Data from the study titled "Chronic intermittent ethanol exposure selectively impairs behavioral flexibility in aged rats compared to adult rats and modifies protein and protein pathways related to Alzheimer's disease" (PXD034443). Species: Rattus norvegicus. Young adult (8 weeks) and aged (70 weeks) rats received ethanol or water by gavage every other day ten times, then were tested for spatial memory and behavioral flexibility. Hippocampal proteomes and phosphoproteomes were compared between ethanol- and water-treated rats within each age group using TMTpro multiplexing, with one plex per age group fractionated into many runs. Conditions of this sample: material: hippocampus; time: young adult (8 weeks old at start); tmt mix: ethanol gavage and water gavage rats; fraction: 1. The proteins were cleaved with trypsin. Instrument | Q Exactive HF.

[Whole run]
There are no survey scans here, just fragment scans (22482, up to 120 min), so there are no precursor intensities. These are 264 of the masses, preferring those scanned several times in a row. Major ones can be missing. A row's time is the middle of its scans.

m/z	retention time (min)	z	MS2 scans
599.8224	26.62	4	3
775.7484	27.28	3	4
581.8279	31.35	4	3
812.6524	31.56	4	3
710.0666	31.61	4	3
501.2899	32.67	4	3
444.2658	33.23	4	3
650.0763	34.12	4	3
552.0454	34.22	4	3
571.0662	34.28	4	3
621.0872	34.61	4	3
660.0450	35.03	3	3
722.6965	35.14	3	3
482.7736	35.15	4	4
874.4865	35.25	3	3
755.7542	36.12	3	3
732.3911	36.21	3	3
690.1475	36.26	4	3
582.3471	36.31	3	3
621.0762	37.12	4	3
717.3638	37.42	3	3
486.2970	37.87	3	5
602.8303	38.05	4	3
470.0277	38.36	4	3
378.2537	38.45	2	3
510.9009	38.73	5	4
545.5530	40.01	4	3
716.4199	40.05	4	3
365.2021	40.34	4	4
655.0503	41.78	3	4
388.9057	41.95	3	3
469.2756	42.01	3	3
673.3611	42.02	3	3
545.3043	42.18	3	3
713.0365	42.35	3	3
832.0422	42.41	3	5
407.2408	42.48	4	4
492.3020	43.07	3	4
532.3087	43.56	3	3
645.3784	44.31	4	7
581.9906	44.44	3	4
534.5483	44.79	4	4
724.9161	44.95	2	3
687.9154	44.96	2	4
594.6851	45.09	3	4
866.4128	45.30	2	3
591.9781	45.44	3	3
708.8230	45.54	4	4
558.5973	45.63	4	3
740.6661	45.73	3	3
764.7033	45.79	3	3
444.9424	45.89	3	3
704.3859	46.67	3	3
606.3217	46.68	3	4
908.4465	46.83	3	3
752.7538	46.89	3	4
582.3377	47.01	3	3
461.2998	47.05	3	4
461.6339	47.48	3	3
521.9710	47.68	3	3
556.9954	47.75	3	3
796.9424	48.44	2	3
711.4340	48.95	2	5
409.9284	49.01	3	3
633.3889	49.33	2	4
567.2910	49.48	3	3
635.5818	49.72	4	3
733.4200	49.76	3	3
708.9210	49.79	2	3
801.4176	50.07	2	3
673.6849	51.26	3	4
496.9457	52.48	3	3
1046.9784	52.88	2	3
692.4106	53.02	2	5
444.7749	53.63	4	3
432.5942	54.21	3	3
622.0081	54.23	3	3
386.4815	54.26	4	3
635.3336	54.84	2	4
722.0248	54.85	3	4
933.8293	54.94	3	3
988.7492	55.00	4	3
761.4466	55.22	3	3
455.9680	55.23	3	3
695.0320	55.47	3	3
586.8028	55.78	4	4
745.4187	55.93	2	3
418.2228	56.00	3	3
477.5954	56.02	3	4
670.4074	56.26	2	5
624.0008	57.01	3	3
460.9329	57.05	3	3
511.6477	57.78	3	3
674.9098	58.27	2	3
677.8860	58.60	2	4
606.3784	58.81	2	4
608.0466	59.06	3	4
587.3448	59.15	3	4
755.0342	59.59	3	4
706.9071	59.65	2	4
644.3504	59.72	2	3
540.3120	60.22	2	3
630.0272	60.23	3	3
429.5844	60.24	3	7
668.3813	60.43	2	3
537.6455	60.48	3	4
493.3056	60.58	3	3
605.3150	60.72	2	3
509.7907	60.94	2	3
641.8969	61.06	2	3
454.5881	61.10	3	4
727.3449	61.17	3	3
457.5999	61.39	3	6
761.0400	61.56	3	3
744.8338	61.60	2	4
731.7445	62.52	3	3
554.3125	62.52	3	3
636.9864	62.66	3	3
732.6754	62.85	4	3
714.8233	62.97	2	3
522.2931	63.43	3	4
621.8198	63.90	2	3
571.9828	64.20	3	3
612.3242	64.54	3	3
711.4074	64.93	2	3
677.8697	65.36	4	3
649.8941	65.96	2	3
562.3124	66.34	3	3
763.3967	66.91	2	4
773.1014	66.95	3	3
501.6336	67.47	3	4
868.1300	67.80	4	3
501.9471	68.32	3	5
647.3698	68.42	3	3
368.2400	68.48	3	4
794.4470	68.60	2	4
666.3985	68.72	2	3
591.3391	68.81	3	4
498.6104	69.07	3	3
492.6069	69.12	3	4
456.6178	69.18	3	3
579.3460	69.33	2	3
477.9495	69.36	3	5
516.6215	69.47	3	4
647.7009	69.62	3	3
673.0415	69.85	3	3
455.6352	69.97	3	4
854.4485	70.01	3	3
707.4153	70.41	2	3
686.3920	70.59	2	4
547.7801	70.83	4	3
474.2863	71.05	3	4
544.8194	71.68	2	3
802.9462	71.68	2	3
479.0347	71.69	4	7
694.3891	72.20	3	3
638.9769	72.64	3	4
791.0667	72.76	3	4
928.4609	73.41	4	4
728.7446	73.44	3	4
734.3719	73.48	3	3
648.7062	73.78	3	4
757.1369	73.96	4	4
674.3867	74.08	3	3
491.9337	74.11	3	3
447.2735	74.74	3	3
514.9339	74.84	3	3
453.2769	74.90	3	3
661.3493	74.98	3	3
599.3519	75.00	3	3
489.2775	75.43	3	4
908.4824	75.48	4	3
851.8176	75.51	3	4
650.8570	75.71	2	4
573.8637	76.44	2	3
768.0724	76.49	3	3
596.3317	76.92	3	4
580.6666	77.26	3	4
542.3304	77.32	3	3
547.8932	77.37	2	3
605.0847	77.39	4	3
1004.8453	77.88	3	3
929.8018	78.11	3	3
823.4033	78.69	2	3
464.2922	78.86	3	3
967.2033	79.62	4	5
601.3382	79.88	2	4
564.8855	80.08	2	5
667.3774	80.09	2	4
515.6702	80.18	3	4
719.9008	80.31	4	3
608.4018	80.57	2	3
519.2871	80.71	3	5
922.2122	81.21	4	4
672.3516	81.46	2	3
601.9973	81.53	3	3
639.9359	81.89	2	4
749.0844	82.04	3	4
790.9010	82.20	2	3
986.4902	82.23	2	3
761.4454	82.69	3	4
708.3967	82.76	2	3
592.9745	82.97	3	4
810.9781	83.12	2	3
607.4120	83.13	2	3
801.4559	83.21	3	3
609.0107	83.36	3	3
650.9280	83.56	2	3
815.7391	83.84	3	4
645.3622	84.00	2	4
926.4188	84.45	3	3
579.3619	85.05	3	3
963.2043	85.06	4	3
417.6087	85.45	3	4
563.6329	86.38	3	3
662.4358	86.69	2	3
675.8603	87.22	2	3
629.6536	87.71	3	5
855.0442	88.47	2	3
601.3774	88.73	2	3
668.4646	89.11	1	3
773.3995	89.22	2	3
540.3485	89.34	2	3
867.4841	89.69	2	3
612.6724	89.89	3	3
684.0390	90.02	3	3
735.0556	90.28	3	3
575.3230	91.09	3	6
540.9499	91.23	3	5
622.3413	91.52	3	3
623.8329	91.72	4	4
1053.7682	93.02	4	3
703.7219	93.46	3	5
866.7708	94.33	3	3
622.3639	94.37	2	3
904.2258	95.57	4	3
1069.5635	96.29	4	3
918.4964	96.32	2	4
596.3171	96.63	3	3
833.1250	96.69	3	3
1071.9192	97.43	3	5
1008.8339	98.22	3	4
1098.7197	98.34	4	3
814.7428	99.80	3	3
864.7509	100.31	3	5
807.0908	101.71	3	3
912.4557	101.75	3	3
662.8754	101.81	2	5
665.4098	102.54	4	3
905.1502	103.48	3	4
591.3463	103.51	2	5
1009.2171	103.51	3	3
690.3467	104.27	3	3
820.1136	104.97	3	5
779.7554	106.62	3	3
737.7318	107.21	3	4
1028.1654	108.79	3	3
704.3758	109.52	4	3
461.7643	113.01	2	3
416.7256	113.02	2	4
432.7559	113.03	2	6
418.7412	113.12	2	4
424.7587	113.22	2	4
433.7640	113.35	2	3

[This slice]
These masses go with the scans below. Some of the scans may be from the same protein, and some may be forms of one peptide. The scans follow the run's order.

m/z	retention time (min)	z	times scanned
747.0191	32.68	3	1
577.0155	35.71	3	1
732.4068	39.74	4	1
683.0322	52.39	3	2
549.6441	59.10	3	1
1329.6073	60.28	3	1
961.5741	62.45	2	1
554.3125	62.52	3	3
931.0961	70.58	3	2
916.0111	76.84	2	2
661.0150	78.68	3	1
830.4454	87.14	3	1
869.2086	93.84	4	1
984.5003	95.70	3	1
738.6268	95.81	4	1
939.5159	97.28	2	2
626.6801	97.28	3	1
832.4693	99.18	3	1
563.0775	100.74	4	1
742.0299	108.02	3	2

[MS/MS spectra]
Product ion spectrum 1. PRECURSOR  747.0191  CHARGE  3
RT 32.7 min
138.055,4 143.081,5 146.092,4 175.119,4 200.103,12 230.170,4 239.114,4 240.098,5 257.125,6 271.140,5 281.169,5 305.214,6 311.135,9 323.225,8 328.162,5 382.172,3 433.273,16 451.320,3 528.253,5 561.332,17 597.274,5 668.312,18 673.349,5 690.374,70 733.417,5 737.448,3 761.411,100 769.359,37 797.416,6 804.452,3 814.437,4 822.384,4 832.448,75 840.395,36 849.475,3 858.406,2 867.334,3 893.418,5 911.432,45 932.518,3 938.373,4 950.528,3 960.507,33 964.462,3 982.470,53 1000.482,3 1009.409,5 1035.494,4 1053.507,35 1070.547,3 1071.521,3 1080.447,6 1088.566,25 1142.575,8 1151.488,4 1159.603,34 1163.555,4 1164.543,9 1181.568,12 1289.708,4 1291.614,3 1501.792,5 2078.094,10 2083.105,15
Peak labels: 175.119 -> y(1) +R; 528.253 -> y(4) +EHS; 867.334 -> y(7) +TAS[+79.9663]; 938.373 -> y(8) +A; 1009.409 -> y(9) +A; 1080.447 -> y(10) +A; 1151.488 -> y(11) +A; 433.273 -> b(1) +[+304.2071]-Q; 561.332 -> b(2) +Q; 690.374 -> b(3) +E; 761.411 -> b(4) +A; 832.448 -> b(5) +A; 960.507 -> b(6) +Q; 1088.566 -> b(7) +Q; 1159.603 -> b(8) +A; 597.274 -> y(5)-H3PO4; 668.312 -> y(6)-H3PO4; 769.359 -> y(7)-H3PO4; 840.395 -> y(8)-H3PO4; 911.432 -> y(9)-H3PO4; 982.470 -> y(10)-H3PO4; 1053.507 -> y(11)-H3PO4; 1181.568 -> y(12)-H3PO4; 673.349 -> b(3)-NH3; 814.437 -> b(5)-H2O; 1070.547 -> b(7)-H2O; 1142.575 -> b(8)-NH3; 733.417 -> a(4); 804.452 -> a(5); 932.518 -> a(6); 143.081 -> int AA; 200.103 -> int AQ; 257.125 -> int QQ; 271.140 -> int AAQ; 328.162 -> int AQQ; 305.214 -> whole tag
Call: [+304.2071]-QQEAAQQAAAATAS[+79.9663]EHSR
Certainty: fairly high, 95%
Alternative assignments: n/a
From: Sodium channel protein type 1 subunit alpha (Scn1a, P04774)

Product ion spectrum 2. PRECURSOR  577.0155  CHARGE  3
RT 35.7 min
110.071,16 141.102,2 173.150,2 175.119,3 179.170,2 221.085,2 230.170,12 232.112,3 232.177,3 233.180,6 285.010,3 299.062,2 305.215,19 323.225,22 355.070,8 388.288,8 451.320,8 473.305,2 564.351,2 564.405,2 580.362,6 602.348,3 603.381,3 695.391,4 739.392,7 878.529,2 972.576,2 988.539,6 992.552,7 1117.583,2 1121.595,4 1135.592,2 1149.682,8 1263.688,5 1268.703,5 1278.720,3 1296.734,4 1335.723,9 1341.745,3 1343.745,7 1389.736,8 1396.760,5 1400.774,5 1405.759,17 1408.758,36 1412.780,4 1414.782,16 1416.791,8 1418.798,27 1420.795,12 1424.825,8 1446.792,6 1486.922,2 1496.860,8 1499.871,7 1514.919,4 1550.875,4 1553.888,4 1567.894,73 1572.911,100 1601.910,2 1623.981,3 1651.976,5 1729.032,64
Peak labels: 451.320 -> y(1) +K[+304.2071]; 580.362 -> y(2) +E; 695.391 -> y(3) +D; 564.351 -> y(4)²⁺ +K[+304.2071]; 473.305 -> b(2) +[+304.2071]-PA; 602.348 -> b(3) +E; 1149.682 -> b(5) +K[+304.2071]D; 1278.720 -> b(6) +E; 1729.032 -> prec; 305.215 -> whole tag
Call: [+304.2071]-PAEK[+304.2071]DEK[+304.2071]
Certainty: medium, 75%
Alternative assignments: n/a
From: Peroxiredoxin-6 (Prdx6, O35244), if the peptide is right

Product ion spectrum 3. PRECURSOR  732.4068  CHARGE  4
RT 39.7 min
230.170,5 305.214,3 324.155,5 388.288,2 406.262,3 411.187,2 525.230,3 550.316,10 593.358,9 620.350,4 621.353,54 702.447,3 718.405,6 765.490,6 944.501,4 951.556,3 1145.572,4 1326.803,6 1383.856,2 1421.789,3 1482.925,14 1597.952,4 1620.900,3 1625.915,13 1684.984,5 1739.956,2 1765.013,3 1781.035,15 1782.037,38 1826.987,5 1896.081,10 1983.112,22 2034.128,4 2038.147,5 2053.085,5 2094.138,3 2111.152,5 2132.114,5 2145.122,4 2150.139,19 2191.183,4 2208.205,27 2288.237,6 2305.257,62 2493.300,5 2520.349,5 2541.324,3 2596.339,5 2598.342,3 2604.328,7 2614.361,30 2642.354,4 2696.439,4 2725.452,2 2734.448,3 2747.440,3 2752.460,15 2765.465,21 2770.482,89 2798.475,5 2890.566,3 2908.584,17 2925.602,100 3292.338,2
Peak labels: 765.490 -> y(4); 951.556 -> y(6) +GE; 1383.856 -> y(7) +K[+304.2071]; 1482.925 -> y(8) +V; 1597.952 -> y(9) +D; 1684.984 -> y(10) +S; 1782.037 -> y(11) +P; 1896.081 -> y(12) +N; 1983.112 -> y(13) +S; 406.262 -> b(1) +[+304.2071]-T; 550.316 -> b(3) +SG; 621.353 -> b(4) +A; 718.405 -> b(5) +P; 944.501 -> b(7) +PE; 1145.572 -> b(9) +SN; 1765.013 -> y(11)-NH3; 2094.138 -> y(14)-H2O; 2191.183 -> y(15)-H2O; 2288.237 -> y(16)-H2O; 593.358 -> a(4); 324.155 -> int PPE; 411.187 -> int PPES; 525.230 -> int PPESN; 305.214 -> whole tag
Call: [+304.2071]-TSGAPPESNPSDVK[+304.2071]GEGTRK[+304.2071]
Certainty: high, 99%
Alternative assignments: n/a
From: Neurofascin (Nfasc, P97685)

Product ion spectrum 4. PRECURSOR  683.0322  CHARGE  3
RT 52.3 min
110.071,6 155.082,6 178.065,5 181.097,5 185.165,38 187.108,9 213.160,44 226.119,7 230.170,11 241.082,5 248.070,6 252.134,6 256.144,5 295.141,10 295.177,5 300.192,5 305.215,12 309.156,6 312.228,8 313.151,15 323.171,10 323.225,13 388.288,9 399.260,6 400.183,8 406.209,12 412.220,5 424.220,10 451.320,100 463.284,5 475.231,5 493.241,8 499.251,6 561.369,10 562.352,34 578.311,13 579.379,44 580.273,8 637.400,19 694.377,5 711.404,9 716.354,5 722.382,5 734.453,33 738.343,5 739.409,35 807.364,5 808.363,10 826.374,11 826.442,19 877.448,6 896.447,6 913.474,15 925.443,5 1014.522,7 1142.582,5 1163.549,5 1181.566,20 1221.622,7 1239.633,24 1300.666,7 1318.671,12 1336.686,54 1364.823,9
Peak labels: 451.320 -> y(1) +K[+304.2071]; 579.379 -> y(2) +Q; 739.409 -> y(3) +C[+57.0215]; 826.442 -> y(4) +S; 913.474 -> y(5) +S; 1014.522 -> y(6) +T; 1142.582 -> y(8) +GA; 1239.633 -> y(9) +P; 1336.686 -> y(10) +P; 213.160 -> b(2) +VL; 312.228 -> b(3) +V; 399.260 -> b(4) +S; 711.404 -> b(7) +PTN; 561.369 -> y(2)-H2O; 562.352 -> y(2)-NH3; 722.382 -> y(3)-NH3; 896.447 -> y(5)-NH3; 499.251 -> y(6)-NH3²⁺; 1221.622 -> y(9)-H2O; 1318.671 -> y(10)-H2O; 694.377 -> b(7)-NH3; 185.165 -> a(2); 155.082 -> int PG; 187.108 -> int VS; 226.119 -> int PGA; 248.070 -> int SC[+57.0215]; 252.134 -> int PPG; 295.141 -> int PTN-H2O; 300.192 -> int LVS; 309.156 -> int NPP; 313.151 -> int PTN; 323.171 -> int PPGA; 400.183 -> int SPTN; 424.220 -> int PPGAT; 305.215 -> whole tag
Call: VLVSPTNPPGATSSC[+57.0215]QK[+304.2071]
Certainty: high, 99%
Alternative assignments: n/a
From: General vesicular transport factor p115 (Uso1, P41542)

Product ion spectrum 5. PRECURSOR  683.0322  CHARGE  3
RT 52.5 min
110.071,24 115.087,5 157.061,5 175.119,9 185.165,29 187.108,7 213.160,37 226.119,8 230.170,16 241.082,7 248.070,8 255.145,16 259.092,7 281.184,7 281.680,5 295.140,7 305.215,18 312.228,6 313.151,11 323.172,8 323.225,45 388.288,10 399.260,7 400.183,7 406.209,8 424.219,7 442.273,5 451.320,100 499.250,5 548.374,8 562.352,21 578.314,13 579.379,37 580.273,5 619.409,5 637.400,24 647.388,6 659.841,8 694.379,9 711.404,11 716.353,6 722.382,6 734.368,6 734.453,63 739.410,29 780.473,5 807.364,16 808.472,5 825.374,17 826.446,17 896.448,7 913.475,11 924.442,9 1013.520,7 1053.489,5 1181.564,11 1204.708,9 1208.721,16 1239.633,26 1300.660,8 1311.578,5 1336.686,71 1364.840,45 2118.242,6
The same precursor as scan 4 and at about the same time. Recurring here: scan 4's b(7), y(1), y(2), y(3), y(4), y(5), y(9) and y(10).
Peak labels: 451.320 -> y(1) +K[+304.2071]; 579.379 -> y(2) +Q; 739.410 -> y(3) +C[+57.0215]; 826.446 -> y(4) +S; 913.475 -> y(5) +S; 1239.633 -> y(9); 1336.686 -> y(10) +P; 213.160 -> b(2) +VL; 312.228 -> b(3) +V; 399.260 -> b(4) +S; 711.404 -> b(7) +PTN; 562.352 -> y(2)-NH3; 281.680 -> y(2)-NH3²⁺; 722.382 -> y(3)-NH3; 896.448 -> y(5)-NH3; 499.250 -> y(6)-NH3²⁺; 659.841 -> y(10)-H2O²⁺; 694.379 -> b(7)-NH3; 185.165 -> a(2); 187.108 -> int VS; 226.119 -> int PGA; 248.070 -> int SC[+57.0215]; 295.140 -> int PTN-H2O; 313.151 -> int PTN; 323.172 -> int PPGA; 400.183 -> int SPTN; 424.219 -> int PPGAT; 305.215 -> whole tag
Call: VLVSPTNPPGATSSC[+57.0215]QK[+304.2071]
Certainty: high, 99%
Alternative assignments: n/a
From: General vesicular transport factor p115 (Uso1, P41542)

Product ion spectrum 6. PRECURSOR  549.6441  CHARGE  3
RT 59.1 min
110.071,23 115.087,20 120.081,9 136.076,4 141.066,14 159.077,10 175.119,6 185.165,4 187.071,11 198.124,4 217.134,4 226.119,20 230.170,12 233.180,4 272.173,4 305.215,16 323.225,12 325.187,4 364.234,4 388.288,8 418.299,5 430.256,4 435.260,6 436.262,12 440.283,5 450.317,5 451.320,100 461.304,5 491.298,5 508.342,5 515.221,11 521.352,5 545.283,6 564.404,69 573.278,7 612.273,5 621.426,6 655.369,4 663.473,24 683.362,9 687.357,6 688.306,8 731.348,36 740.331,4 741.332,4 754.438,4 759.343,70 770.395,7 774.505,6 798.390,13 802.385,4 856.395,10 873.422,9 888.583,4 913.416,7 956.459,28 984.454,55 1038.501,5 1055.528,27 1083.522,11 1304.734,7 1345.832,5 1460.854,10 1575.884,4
Peak labels: 451.320 -> y(1) +K[+304.2071]; 564.404 -> y(2) +I; 663.473 -> y(3) +V; 888.583 -> y(5) +PQ; 491.298 -> b(1) +[+304.2071]-W; 759.343 -> b(3) +T[+79.9663]S; 856.395 -> b(4) +P; 984.454 -> b(5) +Q; 1083.522 -> b(6) +V; 774.505 -> y(4)-NH3; 741.332 -> b(3)-H2O; 731.348 -> a(3); 956.459 -> a(5); 1055.528 -> a(6); 198.124 -> int PQ-CO; 226.119 -> int PQ; 325.187 -> int PQV; 305.215 -> whole tag
Call: [+304.2071]-WT[+79.9663]SPQVIK[+304.2071]
Certainty: low, 50%
Alternative assignments: [+304.2071]-WTS[+79.9663]PQVIK[+304.2071] (very low, 35%)
From: Multifunctional fusion protein (Aldh4a1, B4F768), if the peptide is right

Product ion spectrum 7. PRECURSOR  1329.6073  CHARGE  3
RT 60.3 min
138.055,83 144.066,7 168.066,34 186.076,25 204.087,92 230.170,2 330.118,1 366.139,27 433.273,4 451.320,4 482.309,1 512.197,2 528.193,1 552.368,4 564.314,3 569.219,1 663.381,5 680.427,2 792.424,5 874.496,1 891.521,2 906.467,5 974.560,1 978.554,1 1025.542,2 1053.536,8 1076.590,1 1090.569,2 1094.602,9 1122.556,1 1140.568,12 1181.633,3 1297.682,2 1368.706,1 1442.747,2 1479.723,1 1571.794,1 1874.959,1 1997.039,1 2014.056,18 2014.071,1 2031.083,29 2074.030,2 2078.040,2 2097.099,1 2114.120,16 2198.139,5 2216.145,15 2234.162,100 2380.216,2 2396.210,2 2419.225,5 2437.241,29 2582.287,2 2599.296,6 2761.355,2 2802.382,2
Peak labels: 451.320 -> y(1) +K[+304.2071]; 552.368 -> y(2) +T; 680.427 -> y(3) +Q; 891.521 -> y(5) +PN; 978.554 -> y(6) +S; 1368.706 -> y(9) +ENF; 433.273 -> b(1) +[+304.2071]-Q; 564.314 -> b(2) +M; 663.381 -> b(3) +V; 792.424 -> b(4) +E; 906.467 -> b(5) +N; 1053.536 -> b(6) +F; 1140.568 -> b(7) +S; 1479.723 -> b(10) +PNQ; 874.496 -> y(5)-NH3; 1122.556 -> b(7)-H2O; 1025.542 -> a(6); 138.055 -> ox HexNAc fragment; 144.066 -> ox HexNAc fragment; 168.066 -> ox HexNAc-2H2O; 186.076 -> ox HexNAc-H2O; 204.087 -> ox HexNAc; 366.139 -> ox HexHexNAc; 512.197 -> ox HexHexNAcFuc; 528.193 -> ox Hex2HexNAc; 2031.083 -> Y0; 2234.162 -> Y1; 2380.216 -> Y1+Fuc; 2437.241 -> Y2; 2599.296 -> Y3; 2761.355 -> Y4
Call: [+304.2071]-QMVENFSPNQTK[+304.2071], glycosylated (about 1956 Da of glycan, composition uncertain)
Certainty: fairly high, 90%
Alternative assignments: n/a
From: Neurofascin (Nfasc, P97685)

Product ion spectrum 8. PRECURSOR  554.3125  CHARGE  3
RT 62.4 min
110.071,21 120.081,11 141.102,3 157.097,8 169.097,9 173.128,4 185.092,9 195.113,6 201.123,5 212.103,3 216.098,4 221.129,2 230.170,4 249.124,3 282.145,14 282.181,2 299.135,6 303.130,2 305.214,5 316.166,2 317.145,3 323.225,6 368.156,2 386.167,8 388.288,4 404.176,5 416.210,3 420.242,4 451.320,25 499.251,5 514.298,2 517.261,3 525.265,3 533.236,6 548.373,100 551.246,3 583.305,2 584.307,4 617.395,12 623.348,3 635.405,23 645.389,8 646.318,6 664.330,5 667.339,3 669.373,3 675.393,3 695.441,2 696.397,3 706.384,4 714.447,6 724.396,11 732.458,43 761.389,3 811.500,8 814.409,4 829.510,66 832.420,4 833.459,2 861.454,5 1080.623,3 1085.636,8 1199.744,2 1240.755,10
Peak labels: 451.320 -> y(1) +K[+304.2071]; 548.373 -> y(2) +P; 635.405 -> y(3) +S; 732.458 -> y(4) +P; 829.510 -> y(5) +P; 201.123 -> b(2) +IS; 416.210 -> b(4) +SQ; 517.261 -> b(5) +T; 664.330 -> b(6) +F; 761.389 -> b(7) +P; 832.420 -> b(8) +A; 617.395 -> y(3)-H2O; 714.447 -> y(4)-H2O; 811.500 -> y(5)-H2O; 499.251 -> b(5)-H2O; 646.318 -> b(6)-H2O; 814.409 -> b(8)-H2O; 173.128 -> a(2); 141.102 -> int PA-CO; 157.097 -> int PS-CO; 169.097 -> int PA; 185.092 -> int PS; 195.113 -> int PP; 216.098 -> int SQ; 221.129 -> int TF-CO; 249.124 -> int TF; 282.145 -> int PPS; 299.135 -> int SQT-H2O; 303.130 -> int SSQ; 316.166 -> int FPA; 317.145 -> int SQT; 404.176 -> int SSQT; 120.081 -> imm F; 305.214 -> whole tag
Call: ISSQTFPAPPSPK[+304.2071]
Certainty: high, 99%
Alternative assignments: n/a
From: ATP synthase F(0) complex subunit 8 (Mt-atp8, P11608)

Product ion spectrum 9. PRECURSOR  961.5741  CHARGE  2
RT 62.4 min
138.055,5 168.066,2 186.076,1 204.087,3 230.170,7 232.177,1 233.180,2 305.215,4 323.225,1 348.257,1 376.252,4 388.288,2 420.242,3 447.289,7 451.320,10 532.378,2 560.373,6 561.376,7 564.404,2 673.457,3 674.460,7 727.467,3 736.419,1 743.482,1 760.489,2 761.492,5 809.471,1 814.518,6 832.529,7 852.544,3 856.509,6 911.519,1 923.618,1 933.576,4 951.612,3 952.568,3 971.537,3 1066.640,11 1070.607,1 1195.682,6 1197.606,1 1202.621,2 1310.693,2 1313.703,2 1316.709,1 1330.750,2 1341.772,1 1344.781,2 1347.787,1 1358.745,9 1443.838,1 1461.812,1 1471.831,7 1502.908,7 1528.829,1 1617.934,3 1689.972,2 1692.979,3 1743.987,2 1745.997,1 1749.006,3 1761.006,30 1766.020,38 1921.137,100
Peak labels: 451.320 -> y(1) +K[+304.2071]; 564.404 -> y(2) +I; 727.467 -> y(3) +Y; 856.509 -> y(4) +E; 971.537 -> y(5) +D; 1070.607 -> y(6) +V; 1502.908 -> y(7) +K[+304.2071]; 420.242 -> b(1) +[+304.2071]-D; 852.544 -> b(2) +K[+304.2071]; 951.612 -> b(3) +V; 1066.640 -> b(4) +D; 1195.682 -> b(5) +E; 1358.745 -> b(6) +Y; 1471.831 -> b(7) +I; 736.419 -> b(7)²⁺; 923.618 -> a(3); 1330.750 -> a(6); 1443.838 -> a(7); 952.568 -> prec-H2O²⁺; 305.215 -> whole tag
Call: [+304.2071]-DK[+304.2071]VDEYIK[+304.2071]
Certainty: high, 99%
Alternative assignments: n/a
From: NEDD8-conjugating enzyme UBE2F (Ube2f, Q5U203)

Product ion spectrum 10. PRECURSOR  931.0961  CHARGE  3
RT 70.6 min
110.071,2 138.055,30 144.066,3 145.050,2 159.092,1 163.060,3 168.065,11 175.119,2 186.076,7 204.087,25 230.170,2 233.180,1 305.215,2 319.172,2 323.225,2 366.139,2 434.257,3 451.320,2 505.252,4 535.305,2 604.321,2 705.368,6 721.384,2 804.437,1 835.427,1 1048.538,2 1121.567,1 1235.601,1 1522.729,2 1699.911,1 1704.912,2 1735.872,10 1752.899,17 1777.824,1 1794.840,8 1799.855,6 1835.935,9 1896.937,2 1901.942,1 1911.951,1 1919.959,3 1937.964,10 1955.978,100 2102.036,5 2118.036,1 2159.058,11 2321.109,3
Peak labels: 175.119 -> y(1) +R; 319.172 -> y(3) +GS; 505.252 -> y(4) +W; 604.321 -> y(5) +V; 705.368 -> y(6) +T; 804.437 -> y(7) +V; 434.257 -> b(1) +[+304.2071]-E; 535.305 -> b(2) +T; 721.384 -> b(3) +W; 835.427 -> b(4) +N; 1048.538 -> b(6) +NV; 138.055 -> ox HexNAc fragment; 144.066 -> ox HexNAc fragment; 168.065 -> ox HexNAc-2H2O; 186.076 -> ox HexNAc-H2O; 204.087 -> ox HexNAc; 366.139 -> ox HexHexNAc; 1752.899 -> Y0; 1955.978 -> Y1; 2102.036 -> Y1+Fuc; 2159.058 -> Y2; 2321.109 -> Y3; 159.092 -> imm W; 305.215 -> whole tag
Call: [+304.2071]-ETWNN[+1038.3751]VTVWGSR
Certainty: fairly high, 90%
Alternative assignments: n/a
From: Neurofascin (Nfasc, P97685)

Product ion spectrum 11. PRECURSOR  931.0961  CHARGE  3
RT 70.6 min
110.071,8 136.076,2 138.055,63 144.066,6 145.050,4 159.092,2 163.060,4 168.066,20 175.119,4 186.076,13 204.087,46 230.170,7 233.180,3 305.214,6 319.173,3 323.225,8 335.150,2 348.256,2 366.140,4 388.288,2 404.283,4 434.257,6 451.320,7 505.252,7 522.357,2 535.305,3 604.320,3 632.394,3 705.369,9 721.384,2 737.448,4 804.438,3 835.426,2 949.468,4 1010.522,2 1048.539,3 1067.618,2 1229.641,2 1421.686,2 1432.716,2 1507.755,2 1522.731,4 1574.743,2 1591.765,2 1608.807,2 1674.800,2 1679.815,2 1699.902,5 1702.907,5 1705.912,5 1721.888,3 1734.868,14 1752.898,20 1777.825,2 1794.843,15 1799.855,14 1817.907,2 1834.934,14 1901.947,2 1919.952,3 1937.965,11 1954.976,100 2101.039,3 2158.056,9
Peak labels: nothing assigned
Call: unassigned

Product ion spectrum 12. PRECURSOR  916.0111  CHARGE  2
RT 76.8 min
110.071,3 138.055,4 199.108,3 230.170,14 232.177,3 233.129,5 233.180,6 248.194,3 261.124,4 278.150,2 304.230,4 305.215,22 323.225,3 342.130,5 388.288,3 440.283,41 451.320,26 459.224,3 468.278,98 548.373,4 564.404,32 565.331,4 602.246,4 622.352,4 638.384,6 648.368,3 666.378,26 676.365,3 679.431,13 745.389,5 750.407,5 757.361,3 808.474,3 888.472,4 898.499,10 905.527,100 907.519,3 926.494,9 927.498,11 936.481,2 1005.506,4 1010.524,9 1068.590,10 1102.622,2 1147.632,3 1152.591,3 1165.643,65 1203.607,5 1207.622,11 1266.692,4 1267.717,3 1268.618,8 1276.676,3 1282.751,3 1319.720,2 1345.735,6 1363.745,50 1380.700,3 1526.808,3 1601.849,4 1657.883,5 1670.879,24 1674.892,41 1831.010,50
Peak labels: 451.320 -> y(1) +K[+304.2071]; 564.404 -> y(2) +L; 679.431 -> y(3) +D; 808.474 -> y(4) +E; 905.527 -> y(5) +P; 1068.590 -> y(6) +Y; 1165.643 -> y(7) +P; 1266.692 -> y(8) +T; 1363.745 -> y(9) +P; 468.278 -> b(1) +[+304.2071]-Y; 565.331 -> b(2) +P; 666.378 -> b(3) +T; 926.494 -> b(5) +PY; 1152.591 -> b(7) +PE; 1380.700 -> b(9) +DL; 1147.632 -> y(7)-H2O; 1345.735 -> y(9)-H2O; 648.368 -> b(3)-H2O; 440.283 -> a(1); 638.384 -> a(3); 898.499 -> a(5); 1831.010 -> prec; 199.108 -> int PT; 233.129 -> int PY-CO; 261.124 -> int PY; 342.130 -> int PED; 459.224 -> int PTPY; 602.246 -> int PYPED; 305.215 -> whole tag; 927.498 -> b(5)+i
Call: [+304.2071]-YPTPYPEDLK[+304.2071]
Certainty: high, 99%
Alternative assignments: n/a
From: Leucine-rich repeat-containing protein 7 (Lrrc7, P70587)

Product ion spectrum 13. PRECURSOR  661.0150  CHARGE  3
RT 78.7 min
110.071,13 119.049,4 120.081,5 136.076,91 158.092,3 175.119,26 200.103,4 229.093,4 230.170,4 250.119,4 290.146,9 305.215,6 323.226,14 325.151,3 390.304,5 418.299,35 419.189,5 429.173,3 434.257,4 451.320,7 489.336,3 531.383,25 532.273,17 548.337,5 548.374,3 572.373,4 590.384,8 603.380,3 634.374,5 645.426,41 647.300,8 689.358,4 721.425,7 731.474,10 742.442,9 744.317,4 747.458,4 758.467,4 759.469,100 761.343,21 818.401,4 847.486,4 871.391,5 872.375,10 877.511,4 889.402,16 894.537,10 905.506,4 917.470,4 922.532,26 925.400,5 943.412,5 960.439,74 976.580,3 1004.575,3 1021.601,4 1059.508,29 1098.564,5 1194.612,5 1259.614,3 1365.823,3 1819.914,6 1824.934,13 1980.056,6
Peak labels: 175.119 -> y(1) +R; 290.146 -> y(2) +D; 419.189 -> y(3) +E; 532.273 -> y(4) +I; 647.300 -> y(5) +D; 761.343 -> y(6) +N; 889.402 -> y(7) +Q; 960.439 -> y(8) +A; 1059.508 -> y(9) +V; 418.299 -> b(1) +[+304.2071]-L; 531.383 -> b(2) +L; 645.426 -> b(3) +N; 759.469 -> b(4) +N; 922.532 -> b(5) +Y; 1021.601 -> b(6) +V; 158.092 -> y(1)-NH3; 744.317 -> y(6)-NH3; 871.391 -> y(7)-H2O; 872.375 -> y(7)-NH3; 943.412 -> y(8)-NH3; 742.442 -> b(4)-NH3; 905.506 -> b(5)-NH3; 1004.575 -> b(6)-NH3; 390.304 -> a(1); 731.474 -> a(4); 894.537 -> a(5); 200.103 -> int AQ; 229.093 -> int NN; 429.173 -> int AQND; 136.076 -> imm Y; 305.215 -> whole tag
Call: [+304.2071]-LLNNYVAQNDIEDR
Certainty: high, 99%
Alternative assignments: n/a
From: Inter-alpha-trypsin inhibitor heavy chain 5 (Itih5, M0RAR2)

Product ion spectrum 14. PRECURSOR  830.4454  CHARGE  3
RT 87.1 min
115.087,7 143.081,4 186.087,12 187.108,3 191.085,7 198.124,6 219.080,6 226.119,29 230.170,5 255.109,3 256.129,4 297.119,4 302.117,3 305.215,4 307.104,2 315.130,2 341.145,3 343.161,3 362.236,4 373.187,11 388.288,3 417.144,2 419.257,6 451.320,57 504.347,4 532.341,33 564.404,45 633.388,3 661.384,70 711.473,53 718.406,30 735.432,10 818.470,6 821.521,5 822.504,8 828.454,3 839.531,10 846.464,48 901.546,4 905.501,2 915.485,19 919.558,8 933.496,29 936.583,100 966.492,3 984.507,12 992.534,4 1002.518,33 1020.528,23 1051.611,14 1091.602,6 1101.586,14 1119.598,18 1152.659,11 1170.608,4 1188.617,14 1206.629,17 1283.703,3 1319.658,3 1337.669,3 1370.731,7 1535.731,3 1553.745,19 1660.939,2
Peak labels: 451.320 -> y(1) +K[+304.2071]; 564.404 -> y(2) +L; 711.473 -> y(3) +F; 839.531 -> y(4) +Q; 936.583 -> y(5) +P; 1051.611 -> y(6) +D; 1152.659 -> y(7) +T; 1283.703 -> y(8) +M; 1370.731 -> y(9) +S; 362.236 -> b(1) +[+304.2071]-G; 419.257 -> b(2) +G; 532.341 -> b(3) +L; 661.384 -> b(4) +E; 718.406 -> b(5) +G; 846.464 -> b(6) +Q; 933.496 -> b(7) +S; 1020.528 -> b(8) +S; 1119.598 -> b(9) +V; 1206.629 -> b(10) +S; 1337.669 -> b(11) +M; 1553.745 -> b(13) +TD; 821.521 -> y(4)-H2O; 822.504 -> y(4)-NH3; 919.558 -> y(5)-NH3; 828.454 -> b(6)-H2O; 915.485 -> b(7)-H2O; 1002.518 -> b(8)-H2O; 1101.586 -> b(9)-H2O; 1188.617 -> b(10)-H2O; 1319.658 -> b(11)-H2O; 1535.731 -> b(13)-H2O; 504.347 -> a(3); 633.388 -> a(4); 818.470 -> a(6); 905.501 -> a(7); 992.534 -> a(8); 1091.602 -> a(9); 186.087 -> int GQ; 187.108 -> int SV; 191.085 -> int SM-CO; 198.124 -> int PQ-CO; 219.080 -> int SM; 226.119 -> int PQ; 297.119 -> int EGQ-H2O; 315.130 -> int EGQ; 341.145 -> int DPQ; 373.187 -> int PQF; 305.215 -> whole tag
Call: [+304.2071]-GGLEGQSSVSMTDPQFLK[+304.2071]
Certainty: high, 99%
Alternative assignments: n/a
From: Leucine-rich repeat-containing protein 7 (Lrrc7, P70587)

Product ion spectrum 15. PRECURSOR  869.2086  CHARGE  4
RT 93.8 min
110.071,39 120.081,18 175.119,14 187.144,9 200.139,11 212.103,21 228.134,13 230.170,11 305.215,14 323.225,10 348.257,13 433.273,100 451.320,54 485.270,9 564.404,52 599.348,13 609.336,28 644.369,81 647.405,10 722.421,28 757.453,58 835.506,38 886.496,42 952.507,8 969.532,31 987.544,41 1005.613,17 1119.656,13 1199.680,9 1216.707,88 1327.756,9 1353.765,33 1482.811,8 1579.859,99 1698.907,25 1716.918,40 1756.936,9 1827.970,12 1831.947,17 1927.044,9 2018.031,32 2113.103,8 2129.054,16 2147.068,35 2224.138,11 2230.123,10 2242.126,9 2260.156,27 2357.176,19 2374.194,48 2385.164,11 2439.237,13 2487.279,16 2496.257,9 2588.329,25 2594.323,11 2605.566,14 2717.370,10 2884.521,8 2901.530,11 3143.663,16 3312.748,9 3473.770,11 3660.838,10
Peak labels: 175.119 -> y(1) +R; 609.336 -> y(5); 722.421 -> y(6) +I; 835.506 -> y(7) +L; 1005.613 -> y(9) +GI; 1119.656 -> y(10) +N; 1216.707 -> y(11) +P; 1353.765 -> y(12) +H; 1482.811 -> y(13) +E; 1579.859 -> y(14) +P; 1716.918 -> y(15) +H; 1831.947 -> y(16) +D; 2018.031 -> y(17) +W; 2147.068 -> y(18) +E; 2260.156 -> y(19) +L; 2374.194 -> y(20) +N; 2487.279 -> y(21) +I; 2588.329 -> y(22) +T; 2717.370 -> y(23) +E; 433.273 -> b(1) +[+304.2071]-Q; 644.369 -> b(3) +PN; 757.453 -> b(4) +L; 886.496 -> b(5) +E; 987.544 -> b(6) +T; 1327.756 -> b(9) +INL; 1199.680 -> y(11)-NH3; 1698.907 -> y(15)-H2O; 2129.054 -> y(18)-H2O; 2242.126 -> y(19)-H2O; 2357.176 -> y(20)-NH3; 969.532 -> b(6)-H2O; 200.139 -> int NL-CO; 212.103 -> int PN; 228.134 -> int NL; 110.071 -> imm H; 305.215 -> whole tag
Call: [+304.2071]-QPNLETINLEWDHPEHPNGILIGYTLR
Certainty: high, 99%
Alternative assignments: n/a
From: Neurofascin (Nfasc, P97685)

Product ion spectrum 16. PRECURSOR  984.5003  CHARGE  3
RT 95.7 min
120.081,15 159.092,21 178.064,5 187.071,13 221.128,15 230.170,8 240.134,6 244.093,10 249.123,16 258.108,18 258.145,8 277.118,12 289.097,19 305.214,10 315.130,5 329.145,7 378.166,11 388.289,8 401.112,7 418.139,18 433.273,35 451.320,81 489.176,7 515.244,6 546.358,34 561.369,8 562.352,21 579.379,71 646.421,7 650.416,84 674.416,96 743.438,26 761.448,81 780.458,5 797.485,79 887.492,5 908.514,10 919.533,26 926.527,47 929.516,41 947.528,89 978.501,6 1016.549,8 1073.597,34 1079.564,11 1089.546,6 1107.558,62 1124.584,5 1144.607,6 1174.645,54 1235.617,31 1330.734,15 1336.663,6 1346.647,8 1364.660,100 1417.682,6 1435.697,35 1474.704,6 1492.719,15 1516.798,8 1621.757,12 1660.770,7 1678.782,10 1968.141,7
Peak labels: 451.320 -> y(1) +K[+304.2071]; 579.379 -> y(2) +Q; 650.416 -> y(3) +A; 797.485 -> y(4) +F; 926.527 -> y(5) +E; 1073.597 -> y(6) +F; 1174.645 -> y(7) +T; 1330.734 -> y(9) +GV; 1516.798 -> y(11) +GE; 433.273 -> b(1) +[+304.2071]-Q; 546.358 -> b(2) +L; 674.416 -> b(3) +Q; 761.448 -> b(4) +S; 947.528 -> b(5) +W; 1107.558 -> b(6) +C[+57.0215]; 1235.617 -> b(7) +Q; 1364.660 -> b(8) +E; 1435.697 -> b(9) +A; 1492.719 -> b(10) +G; 1621.757 -> b(11) +E; 1678.782 -> b(12) +G; 561.369 -> y(2)-H2O; 562.352 -> y(2)-NH3; 780.458 -> y(4)-NH3; 908.514 -> y(5)-H2O; 743.438 -> b(4)-H2O; 929.516 -> b(5)-H2O; 1089.546 -> b(6)-H2O; 1346.647 -> b(8)-H2O; 1417.682 -> b(9)-H2O; 1474.704 -> b(10)-H2O; 1660.770 -> b(12)-H2O; 646.421 -> a(3); 919.533 -> a(5); 1079.564 -> a(6); 1336.663 -> a(8); 978.501 -> prec-H2O³⁺; 187.071 -> int GE; 221.128 -> int TF-CO; 240.134 -> int GVT-H2O; 244.093 -> int GEG; 249.123 -> int TF; 258.108 -> int QE; 258.145 -> int GVT; 277.118 -> int FE; 289.097 -> int C[+57.0215]Q; 315.130 -> int AGEG; 329.145 -> int QEA; 378.166 -> int TFE; 418.139 -> int C[+57.0215]QE; 489.176 -> int C[+57.0215]QEA; 120.081 -> imm F; 159.092 -> imm W; 305.214 -> whole tag
Call: [+304.2071]-QLQSWC[+57.0215]QEAGEGVTFEFAQK[+304.2071]
Certainty: high, 99%
Alternative assignments: n/a
From: Aminoacylase-1A (Acy1a, Q6AYS7) (or a close relative)

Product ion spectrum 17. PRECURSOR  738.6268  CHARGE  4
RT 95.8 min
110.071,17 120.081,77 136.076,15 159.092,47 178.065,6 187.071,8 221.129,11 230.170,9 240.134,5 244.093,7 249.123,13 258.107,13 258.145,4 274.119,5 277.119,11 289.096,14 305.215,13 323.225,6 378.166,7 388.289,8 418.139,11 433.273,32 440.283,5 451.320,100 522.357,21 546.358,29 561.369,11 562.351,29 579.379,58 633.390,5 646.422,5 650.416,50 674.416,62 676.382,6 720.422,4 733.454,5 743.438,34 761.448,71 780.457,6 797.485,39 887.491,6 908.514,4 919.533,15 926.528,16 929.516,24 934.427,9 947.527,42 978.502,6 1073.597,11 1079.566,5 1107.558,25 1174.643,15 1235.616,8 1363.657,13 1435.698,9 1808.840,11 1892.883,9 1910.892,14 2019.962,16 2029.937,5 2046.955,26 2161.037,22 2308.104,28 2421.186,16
Same neutral mass as scan 16, at another charge and at about the same time. The peaks in common include scan 16's b(9), y(1), y(2), y(3), y(4), y(5), y(6) and y(7).
Peak labels: 451.320 -> y(1) +K[+304.2071]; 579.379 -> y(2) +Q; 650.416 -> y(3) +A; 797.485 -> y(4) +F; 926.528 -> y(5) +E; 1073.597 -> y(6) +F; 1174.643 -> y(7) +T; 433.273 -> b(1) +[+304.2071]-Q; 546.358 -> b(2) +L; 674.416 -> b(3) +Q; 761.448 -> b(4) +S; 947.527 -> b(5) +W; 1107.558 -> b(6) +C[+57.0215]; 1235.616 -> b(7) +Q; 1435.698 -> b(9) +EA; 561.369 -> y(2)-H2O; 562.351 -> y(2)-NH3; 633.390 -> y(3)-NH3; 780.457 -> y(4)-NH3; 908.514 -> y(5)-H2O; 743.438 -> b(4)-H2O; 929.516 -> b(5)-H2O; 646.422 -> a(3); 733.454 -> a(4); 919.533 -> a(5); 1079.566 -> a(6); 187.071 -> int GE; 221.129 -> int TF-CO; 240.134 -> int GVT-H2O; 244.093 -> int GEG; 249.123 -> int TF; 258.107 -> int QE; 258.145 -> int GVT; 274.119 -> int SW; 277.119 -> int FE; 289.096 -> int C[+57.0215]Q; 378.166 -> int TFE; 418.139 -> int C[+57.0215]QE; 120.081 -> imm F; 159.092 -> imm W; 305.215 -> whole tag
Call: [+304.2071]-QLQSWC[+57.0215]QEAGEGVTFEFAQK[+304.2071]
Certainty: high, 99%
Alternative assignments: n/a
From: Aminoacylase-1A (Acy1a, Q6AYS7) (or a close relative)

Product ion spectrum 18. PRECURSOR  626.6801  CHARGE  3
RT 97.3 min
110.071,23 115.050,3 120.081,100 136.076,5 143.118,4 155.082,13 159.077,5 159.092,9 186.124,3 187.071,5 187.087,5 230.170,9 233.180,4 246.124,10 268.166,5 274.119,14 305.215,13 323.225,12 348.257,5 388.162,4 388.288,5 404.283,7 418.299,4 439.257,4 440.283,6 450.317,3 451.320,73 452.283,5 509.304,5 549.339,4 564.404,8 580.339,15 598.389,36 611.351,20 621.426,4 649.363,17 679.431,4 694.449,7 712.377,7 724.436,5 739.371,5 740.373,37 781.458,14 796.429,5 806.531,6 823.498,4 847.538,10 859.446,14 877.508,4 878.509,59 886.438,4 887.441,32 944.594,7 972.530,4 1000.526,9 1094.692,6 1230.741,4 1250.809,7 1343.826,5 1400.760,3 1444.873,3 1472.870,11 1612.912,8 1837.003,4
Peak labels: 451.320 -> y(1) +K[+304.2071]; 611.351 -> y(2) +C[+57.0215]; 724.436 -> y(3) +L; 781.458 -> y(4) +G; 878.509 -> y(5) +P; 452.283 -> b(1) +[+304.2071]-F; 509.304 -> b(2) +G; 580.339 -> b(3) +A; 740.373 -> b(4) +C[+57.0215]; 887.441 -> b(5) +F; 1000.526 -> b(6) +I; 712.377 -> a(4); 859.446 -> a(5); 972.530 -> a(6); 155.082 -> int PG; 268.166 -> int IPG; 120.081 -> imm F; 305.215 -> whole tag
Call: [+304.2071]-FGAC[+57.0215]FIPGLC[+57.0215]K[+304.2071]
Certainty: high, 99%
Alternative assignments: n/a
From: Tectonin beta-propeller repeat containing 2 (Tecpr2, A0ABK0LI88)

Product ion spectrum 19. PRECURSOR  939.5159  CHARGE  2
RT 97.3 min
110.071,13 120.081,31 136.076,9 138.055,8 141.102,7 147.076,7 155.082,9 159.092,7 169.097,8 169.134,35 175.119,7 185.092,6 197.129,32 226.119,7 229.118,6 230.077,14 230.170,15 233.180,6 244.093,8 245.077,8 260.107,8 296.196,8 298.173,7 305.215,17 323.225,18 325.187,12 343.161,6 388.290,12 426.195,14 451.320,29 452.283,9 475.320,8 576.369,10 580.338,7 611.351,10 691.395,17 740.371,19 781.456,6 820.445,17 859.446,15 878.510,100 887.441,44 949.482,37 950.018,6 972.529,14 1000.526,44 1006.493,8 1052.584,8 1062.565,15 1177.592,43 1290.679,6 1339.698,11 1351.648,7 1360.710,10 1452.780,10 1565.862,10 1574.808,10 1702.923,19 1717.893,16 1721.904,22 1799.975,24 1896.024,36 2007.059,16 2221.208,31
The same neutral mass as scan 18, at another charge and at about the same time. Shared peaks include that scan's b(3), b(4), b(5), b(6), y(1), y(2), y(4) and y(5).
Peak labels: 451.320 -> y(1) +K[+304.2071]; 611.351 -> y(2) +C[+57.0215]; 781.456 -> y(4) +GL; 878.510 -> y(5) +P; 452.283 -> b(1) +[+304.2071]-F; 580.338 -> b(3) +GA; 740.371 -> b(4) +C[+57.0215]; 887.441 -> b(5) +F; 1000.526 -> b(6) +I; 859.446 -> a(5); 972.529 -> a(6); 120.081 -> imm F; 305.215 -> whole tag
Call: [+304.2071]-FGAC[+57.0215]FIPGLC[+57.0215]K[+304.2071]
Certainty: high, 99%
Alternative assignments: n/a
From: Tectonin beta-propeller repeat containing 2 (Tecpr2, A0ABK0LI88)

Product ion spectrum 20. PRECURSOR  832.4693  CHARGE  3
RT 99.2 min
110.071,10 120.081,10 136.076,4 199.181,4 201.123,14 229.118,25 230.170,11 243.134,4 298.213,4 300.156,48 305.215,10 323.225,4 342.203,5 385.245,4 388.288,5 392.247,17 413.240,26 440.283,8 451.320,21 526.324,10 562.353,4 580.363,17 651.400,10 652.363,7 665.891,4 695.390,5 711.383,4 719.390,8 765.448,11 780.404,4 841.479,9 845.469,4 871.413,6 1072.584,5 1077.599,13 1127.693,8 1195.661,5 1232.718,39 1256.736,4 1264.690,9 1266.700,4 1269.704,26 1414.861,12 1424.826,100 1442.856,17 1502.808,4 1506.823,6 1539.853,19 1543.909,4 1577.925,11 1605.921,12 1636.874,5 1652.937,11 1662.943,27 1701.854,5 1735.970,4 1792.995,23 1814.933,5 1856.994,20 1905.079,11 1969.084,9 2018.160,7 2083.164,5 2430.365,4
Peak labels: 451.320 -> y(1) +K[+304.2071]; 580.363 -> y(2) +E; 695.390 -> y(3) +D; 1127.693 -> y(4) +K[+304.2071]; 1256.736 -> y(5) +E; 1424.826 -> y(7) +PA; 1539.853 -> y(8) +D; 1652.937 -> y(9) +L; 1856.994 -> y(11) +GM[+15.9949]; 2083.164 -> y(13) +LL; 229.118 -> b(2) +DL; 300.156 -> b(3) +A; 413.240 -> b(4) +I; 526.324 -> b(5) +L; 562.353 -> y(2)-H2O; 1735.970 -> y(10)-CH4SO; 1792.995 -> y(11)-CH4SO; 201.123 -> a(2); 385.245 -> a(4); 298.213 -> int LAI; 845.469 -> int PAEK[+304.2071]D; 305.215 -> whole tag
Call: DLAILLGM[+15.9949]LDPAEK[+304.2071]DEK[+304.2071]
Certainty: high, 99%
Alternative assignments: n/a
From: Peroxiredoxin-6 (Prdx6, O35244)

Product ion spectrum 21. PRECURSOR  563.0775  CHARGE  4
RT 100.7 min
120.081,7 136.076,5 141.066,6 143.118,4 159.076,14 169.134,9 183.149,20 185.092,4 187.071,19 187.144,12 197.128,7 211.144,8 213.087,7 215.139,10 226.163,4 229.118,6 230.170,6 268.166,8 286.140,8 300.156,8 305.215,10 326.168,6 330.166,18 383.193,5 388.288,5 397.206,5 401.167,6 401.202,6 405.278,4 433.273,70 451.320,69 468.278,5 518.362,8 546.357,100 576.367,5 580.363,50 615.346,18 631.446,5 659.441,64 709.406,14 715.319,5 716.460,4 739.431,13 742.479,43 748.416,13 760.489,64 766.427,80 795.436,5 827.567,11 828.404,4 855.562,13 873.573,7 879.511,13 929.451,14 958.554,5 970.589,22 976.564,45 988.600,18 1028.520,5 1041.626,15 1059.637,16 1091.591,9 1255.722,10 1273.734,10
Peak labels: 451.320 -> y(1) +K[+304.2071]; 226.163 -> y(1)²⁺; 580.363 -> y(2) +E; 709.406 -> y(3) +E; 766.427 -> y(4) +G; 879.511 -> y(5) +L; 976.564 -> y(6) +P; 1091.591 -> y(7) +D; 433.273 -> b(1) +[+304.2071]-Q; 546.357 -> b(2) +L; 659.441 -> b(3) +L; 760.489 -> b(4) +T; 873.573 -> b(5) +L; 988.600 -> b(6) +D; 1059.637 -> b(7) +A; 1273.734 -> b(9) +VD; 748.416 -> y(4)-H2O; 958.554 -> y(6)-H2O; 742.479 -> b(4)-H2O; 855.562 -> b(5)-H2O; 970.589 -> b(6)-H2O; 1041.626 -> b(7)-H2O; 1255.722 -> b(9)-H2O; 405.278 -> a(1); 518.362 -> a(2); 631.446 -> a(3); 159.076 -> int DA-CO; 183.149 -> int PL-CO; 185.092 -> int DP-CO; 187.071 -> int DA; 187.144 -> int LT-CO; 197.128 -> int LT-H2O; 211.144 -> int PL; 213.087 -> int DP; 215.139 -> int LT; 229.118 -> int LD; 268.166 -> int PLG; 286.140 -> int DAV; 300.156 -> int LDA; 330.166 -> int TLD; 383.193 -> int AVDP; 397.206 -> int PLGE; 401.167 -> int DAVD; 401.202 -> int TLDA; 305.215 -> whole tag
Call: [+304.2071]-QLLTLDAVDPLGEEK[+304.2071]
Certainty: high, 99%
Alternative assignments: n/a
From: BAG family molecular chaperone regulator 5 (Bag5, Q5QJC9)

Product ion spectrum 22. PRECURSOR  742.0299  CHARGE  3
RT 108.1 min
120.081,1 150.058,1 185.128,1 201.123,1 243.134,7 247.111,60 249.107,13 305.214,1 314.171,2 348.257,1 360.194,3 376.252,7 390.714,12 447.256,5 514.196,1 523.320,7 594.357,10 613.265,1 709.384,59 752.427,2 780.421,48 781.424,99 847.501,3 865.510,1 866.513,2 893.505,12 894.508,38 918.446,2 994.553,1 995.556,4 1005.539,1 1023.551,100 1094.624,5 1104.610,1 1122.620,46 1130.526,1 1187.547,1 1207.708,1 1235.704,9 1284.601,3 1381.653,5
Peak labels: 918.446 -> y(7); 1130.526 -> y(9) +PD; 1187.547 -> y(10) +G; 1284.601 -> y(11) +P; 1381.653 -> y(12) +P; 514.196 -> b(4)-H2O; 613.265 -> b(5)-H2O; 120.081 -> imm F
Call: [+42.0106]-MEQTVLVPPGPDSFNFFTR
Certainty: fairly high, 90%
Alternative assignments: n/a
From: Sodium channel protein type 1 subunit alpha (Scn1a, P04774)

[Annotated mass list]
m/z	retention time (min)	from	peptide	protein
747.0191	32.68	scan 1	[+304.2071]-QQEAAQQAAAATAS[+79.9663]EHSR	Scn1a
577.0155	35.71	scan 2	[+304.2071]-PAEK[+304.2071]DEK[+304.2071] (uncertain)	Prdx6, if the peptide is right
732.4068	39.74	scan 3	[+304.2071]-TSGAPPESNPSDVK[+304.2071]GEGTRK[+304.2071]	Nfasc
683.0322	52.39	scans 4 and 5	VLVSPTNPPGATSSC[+57.0215]QK[+304.2071]	Uso1
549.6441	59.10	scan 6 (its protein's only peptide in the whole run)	[+304.2071]-WT[+79.9663]SPQVIK[+304.2071] (only a guess)	Aldh4a1, if the peptide is right (rests on one peptide)
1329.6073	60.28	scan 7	[+304.2071]-QMVENFSPNQTK[+304.2071] with an N-glycan of about 1956 Da, composition not settled	Nfasc
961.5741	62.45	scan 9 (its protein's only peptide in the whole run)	[+304.2071]-DK[+304.2071]VDEYIK[+304.2071]	Ube2f (rests on one peptide)
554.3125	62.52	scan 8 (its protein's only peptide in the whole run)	ISSQTFPAPPSPK[+304.2071]	Mt-atp8 (rests on one peptide)
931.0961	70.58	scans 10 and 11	[+304.2071]-ETWNN[+1038.3751]VTVWGSR	Nfasc
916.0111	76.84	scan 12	[+304.2071]-YPTPYPEDLK[+304.2071]	Lrrc7
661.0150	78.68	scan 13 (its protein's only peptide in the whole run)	[+304.2071]-LLNNYVAQNDIEDR	Itih5 (rests on one peptide)
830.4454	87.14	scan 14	[+304.2071]-GGLEGQSSVSMTDPQFLK[+304.2071]	Lrrc7
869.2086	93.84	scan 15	[+304.2071]-QPNLETINLEWDHPEHPNGILIGYTLR	Nfasc
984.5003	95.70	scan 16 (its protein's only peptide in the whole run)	[+304.2071]-QLQSWC[+57.0215]QEAGEGVTFEFAQK[+304.2071]	Acy1a (or a close relative) (rests on one peptide)
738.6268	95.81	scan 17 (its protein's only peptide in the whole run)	[+304.2071]-QLQSWC[+57.0215]QEAGEGVTFEFAQK[+304.2071]	Acy1a (or a close relative) (rests on one peptide)
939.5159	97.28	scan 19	[+304.2071]-FGAC[+57.0215]FIPGLC[+57.0215]K[+304.2071]	Tecpr2
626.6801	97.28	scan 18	[+304.2071]-FGAC[+57.0215]FIPGLC[+57.0215]K[+304.2071]	Tecpr2
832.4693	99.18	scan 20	DLAILLGM[+15.9949]LDPAEK[+304.2071]DEK[+304.2071]	Prdx6
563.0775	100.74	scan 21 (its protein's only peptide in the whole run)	[+304.2071]-QLLTLDAVDPLGEEK[+304.2071]	Bag5 (rests on one peptide)
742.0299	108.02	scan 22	[+42.0106]-MEQTVLVPPGPDSFNFFTR	Scn1a

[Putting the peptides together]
- Scans 1 and 22: 2 peptides of Sodium channel protein type 1 subunit alpha (Scn1a, P04774). These scans cover residues 1-19 and 454-471 of its 2009 residues.
- Scans 3, 7, 10 and 15: 4 peptides of Neurofascin (Nfasc, P97685). These scans cover residues 722-741, 774-785, 835-861 and 873-884 of its 1240 residues.
- Scans 12 and 14: 2 peptides of Leucine-rich repeat-containing protein 7 (Lrrc7, P70587). These scans cover residues 568-577 and 1150-1167 of its 1490 residues.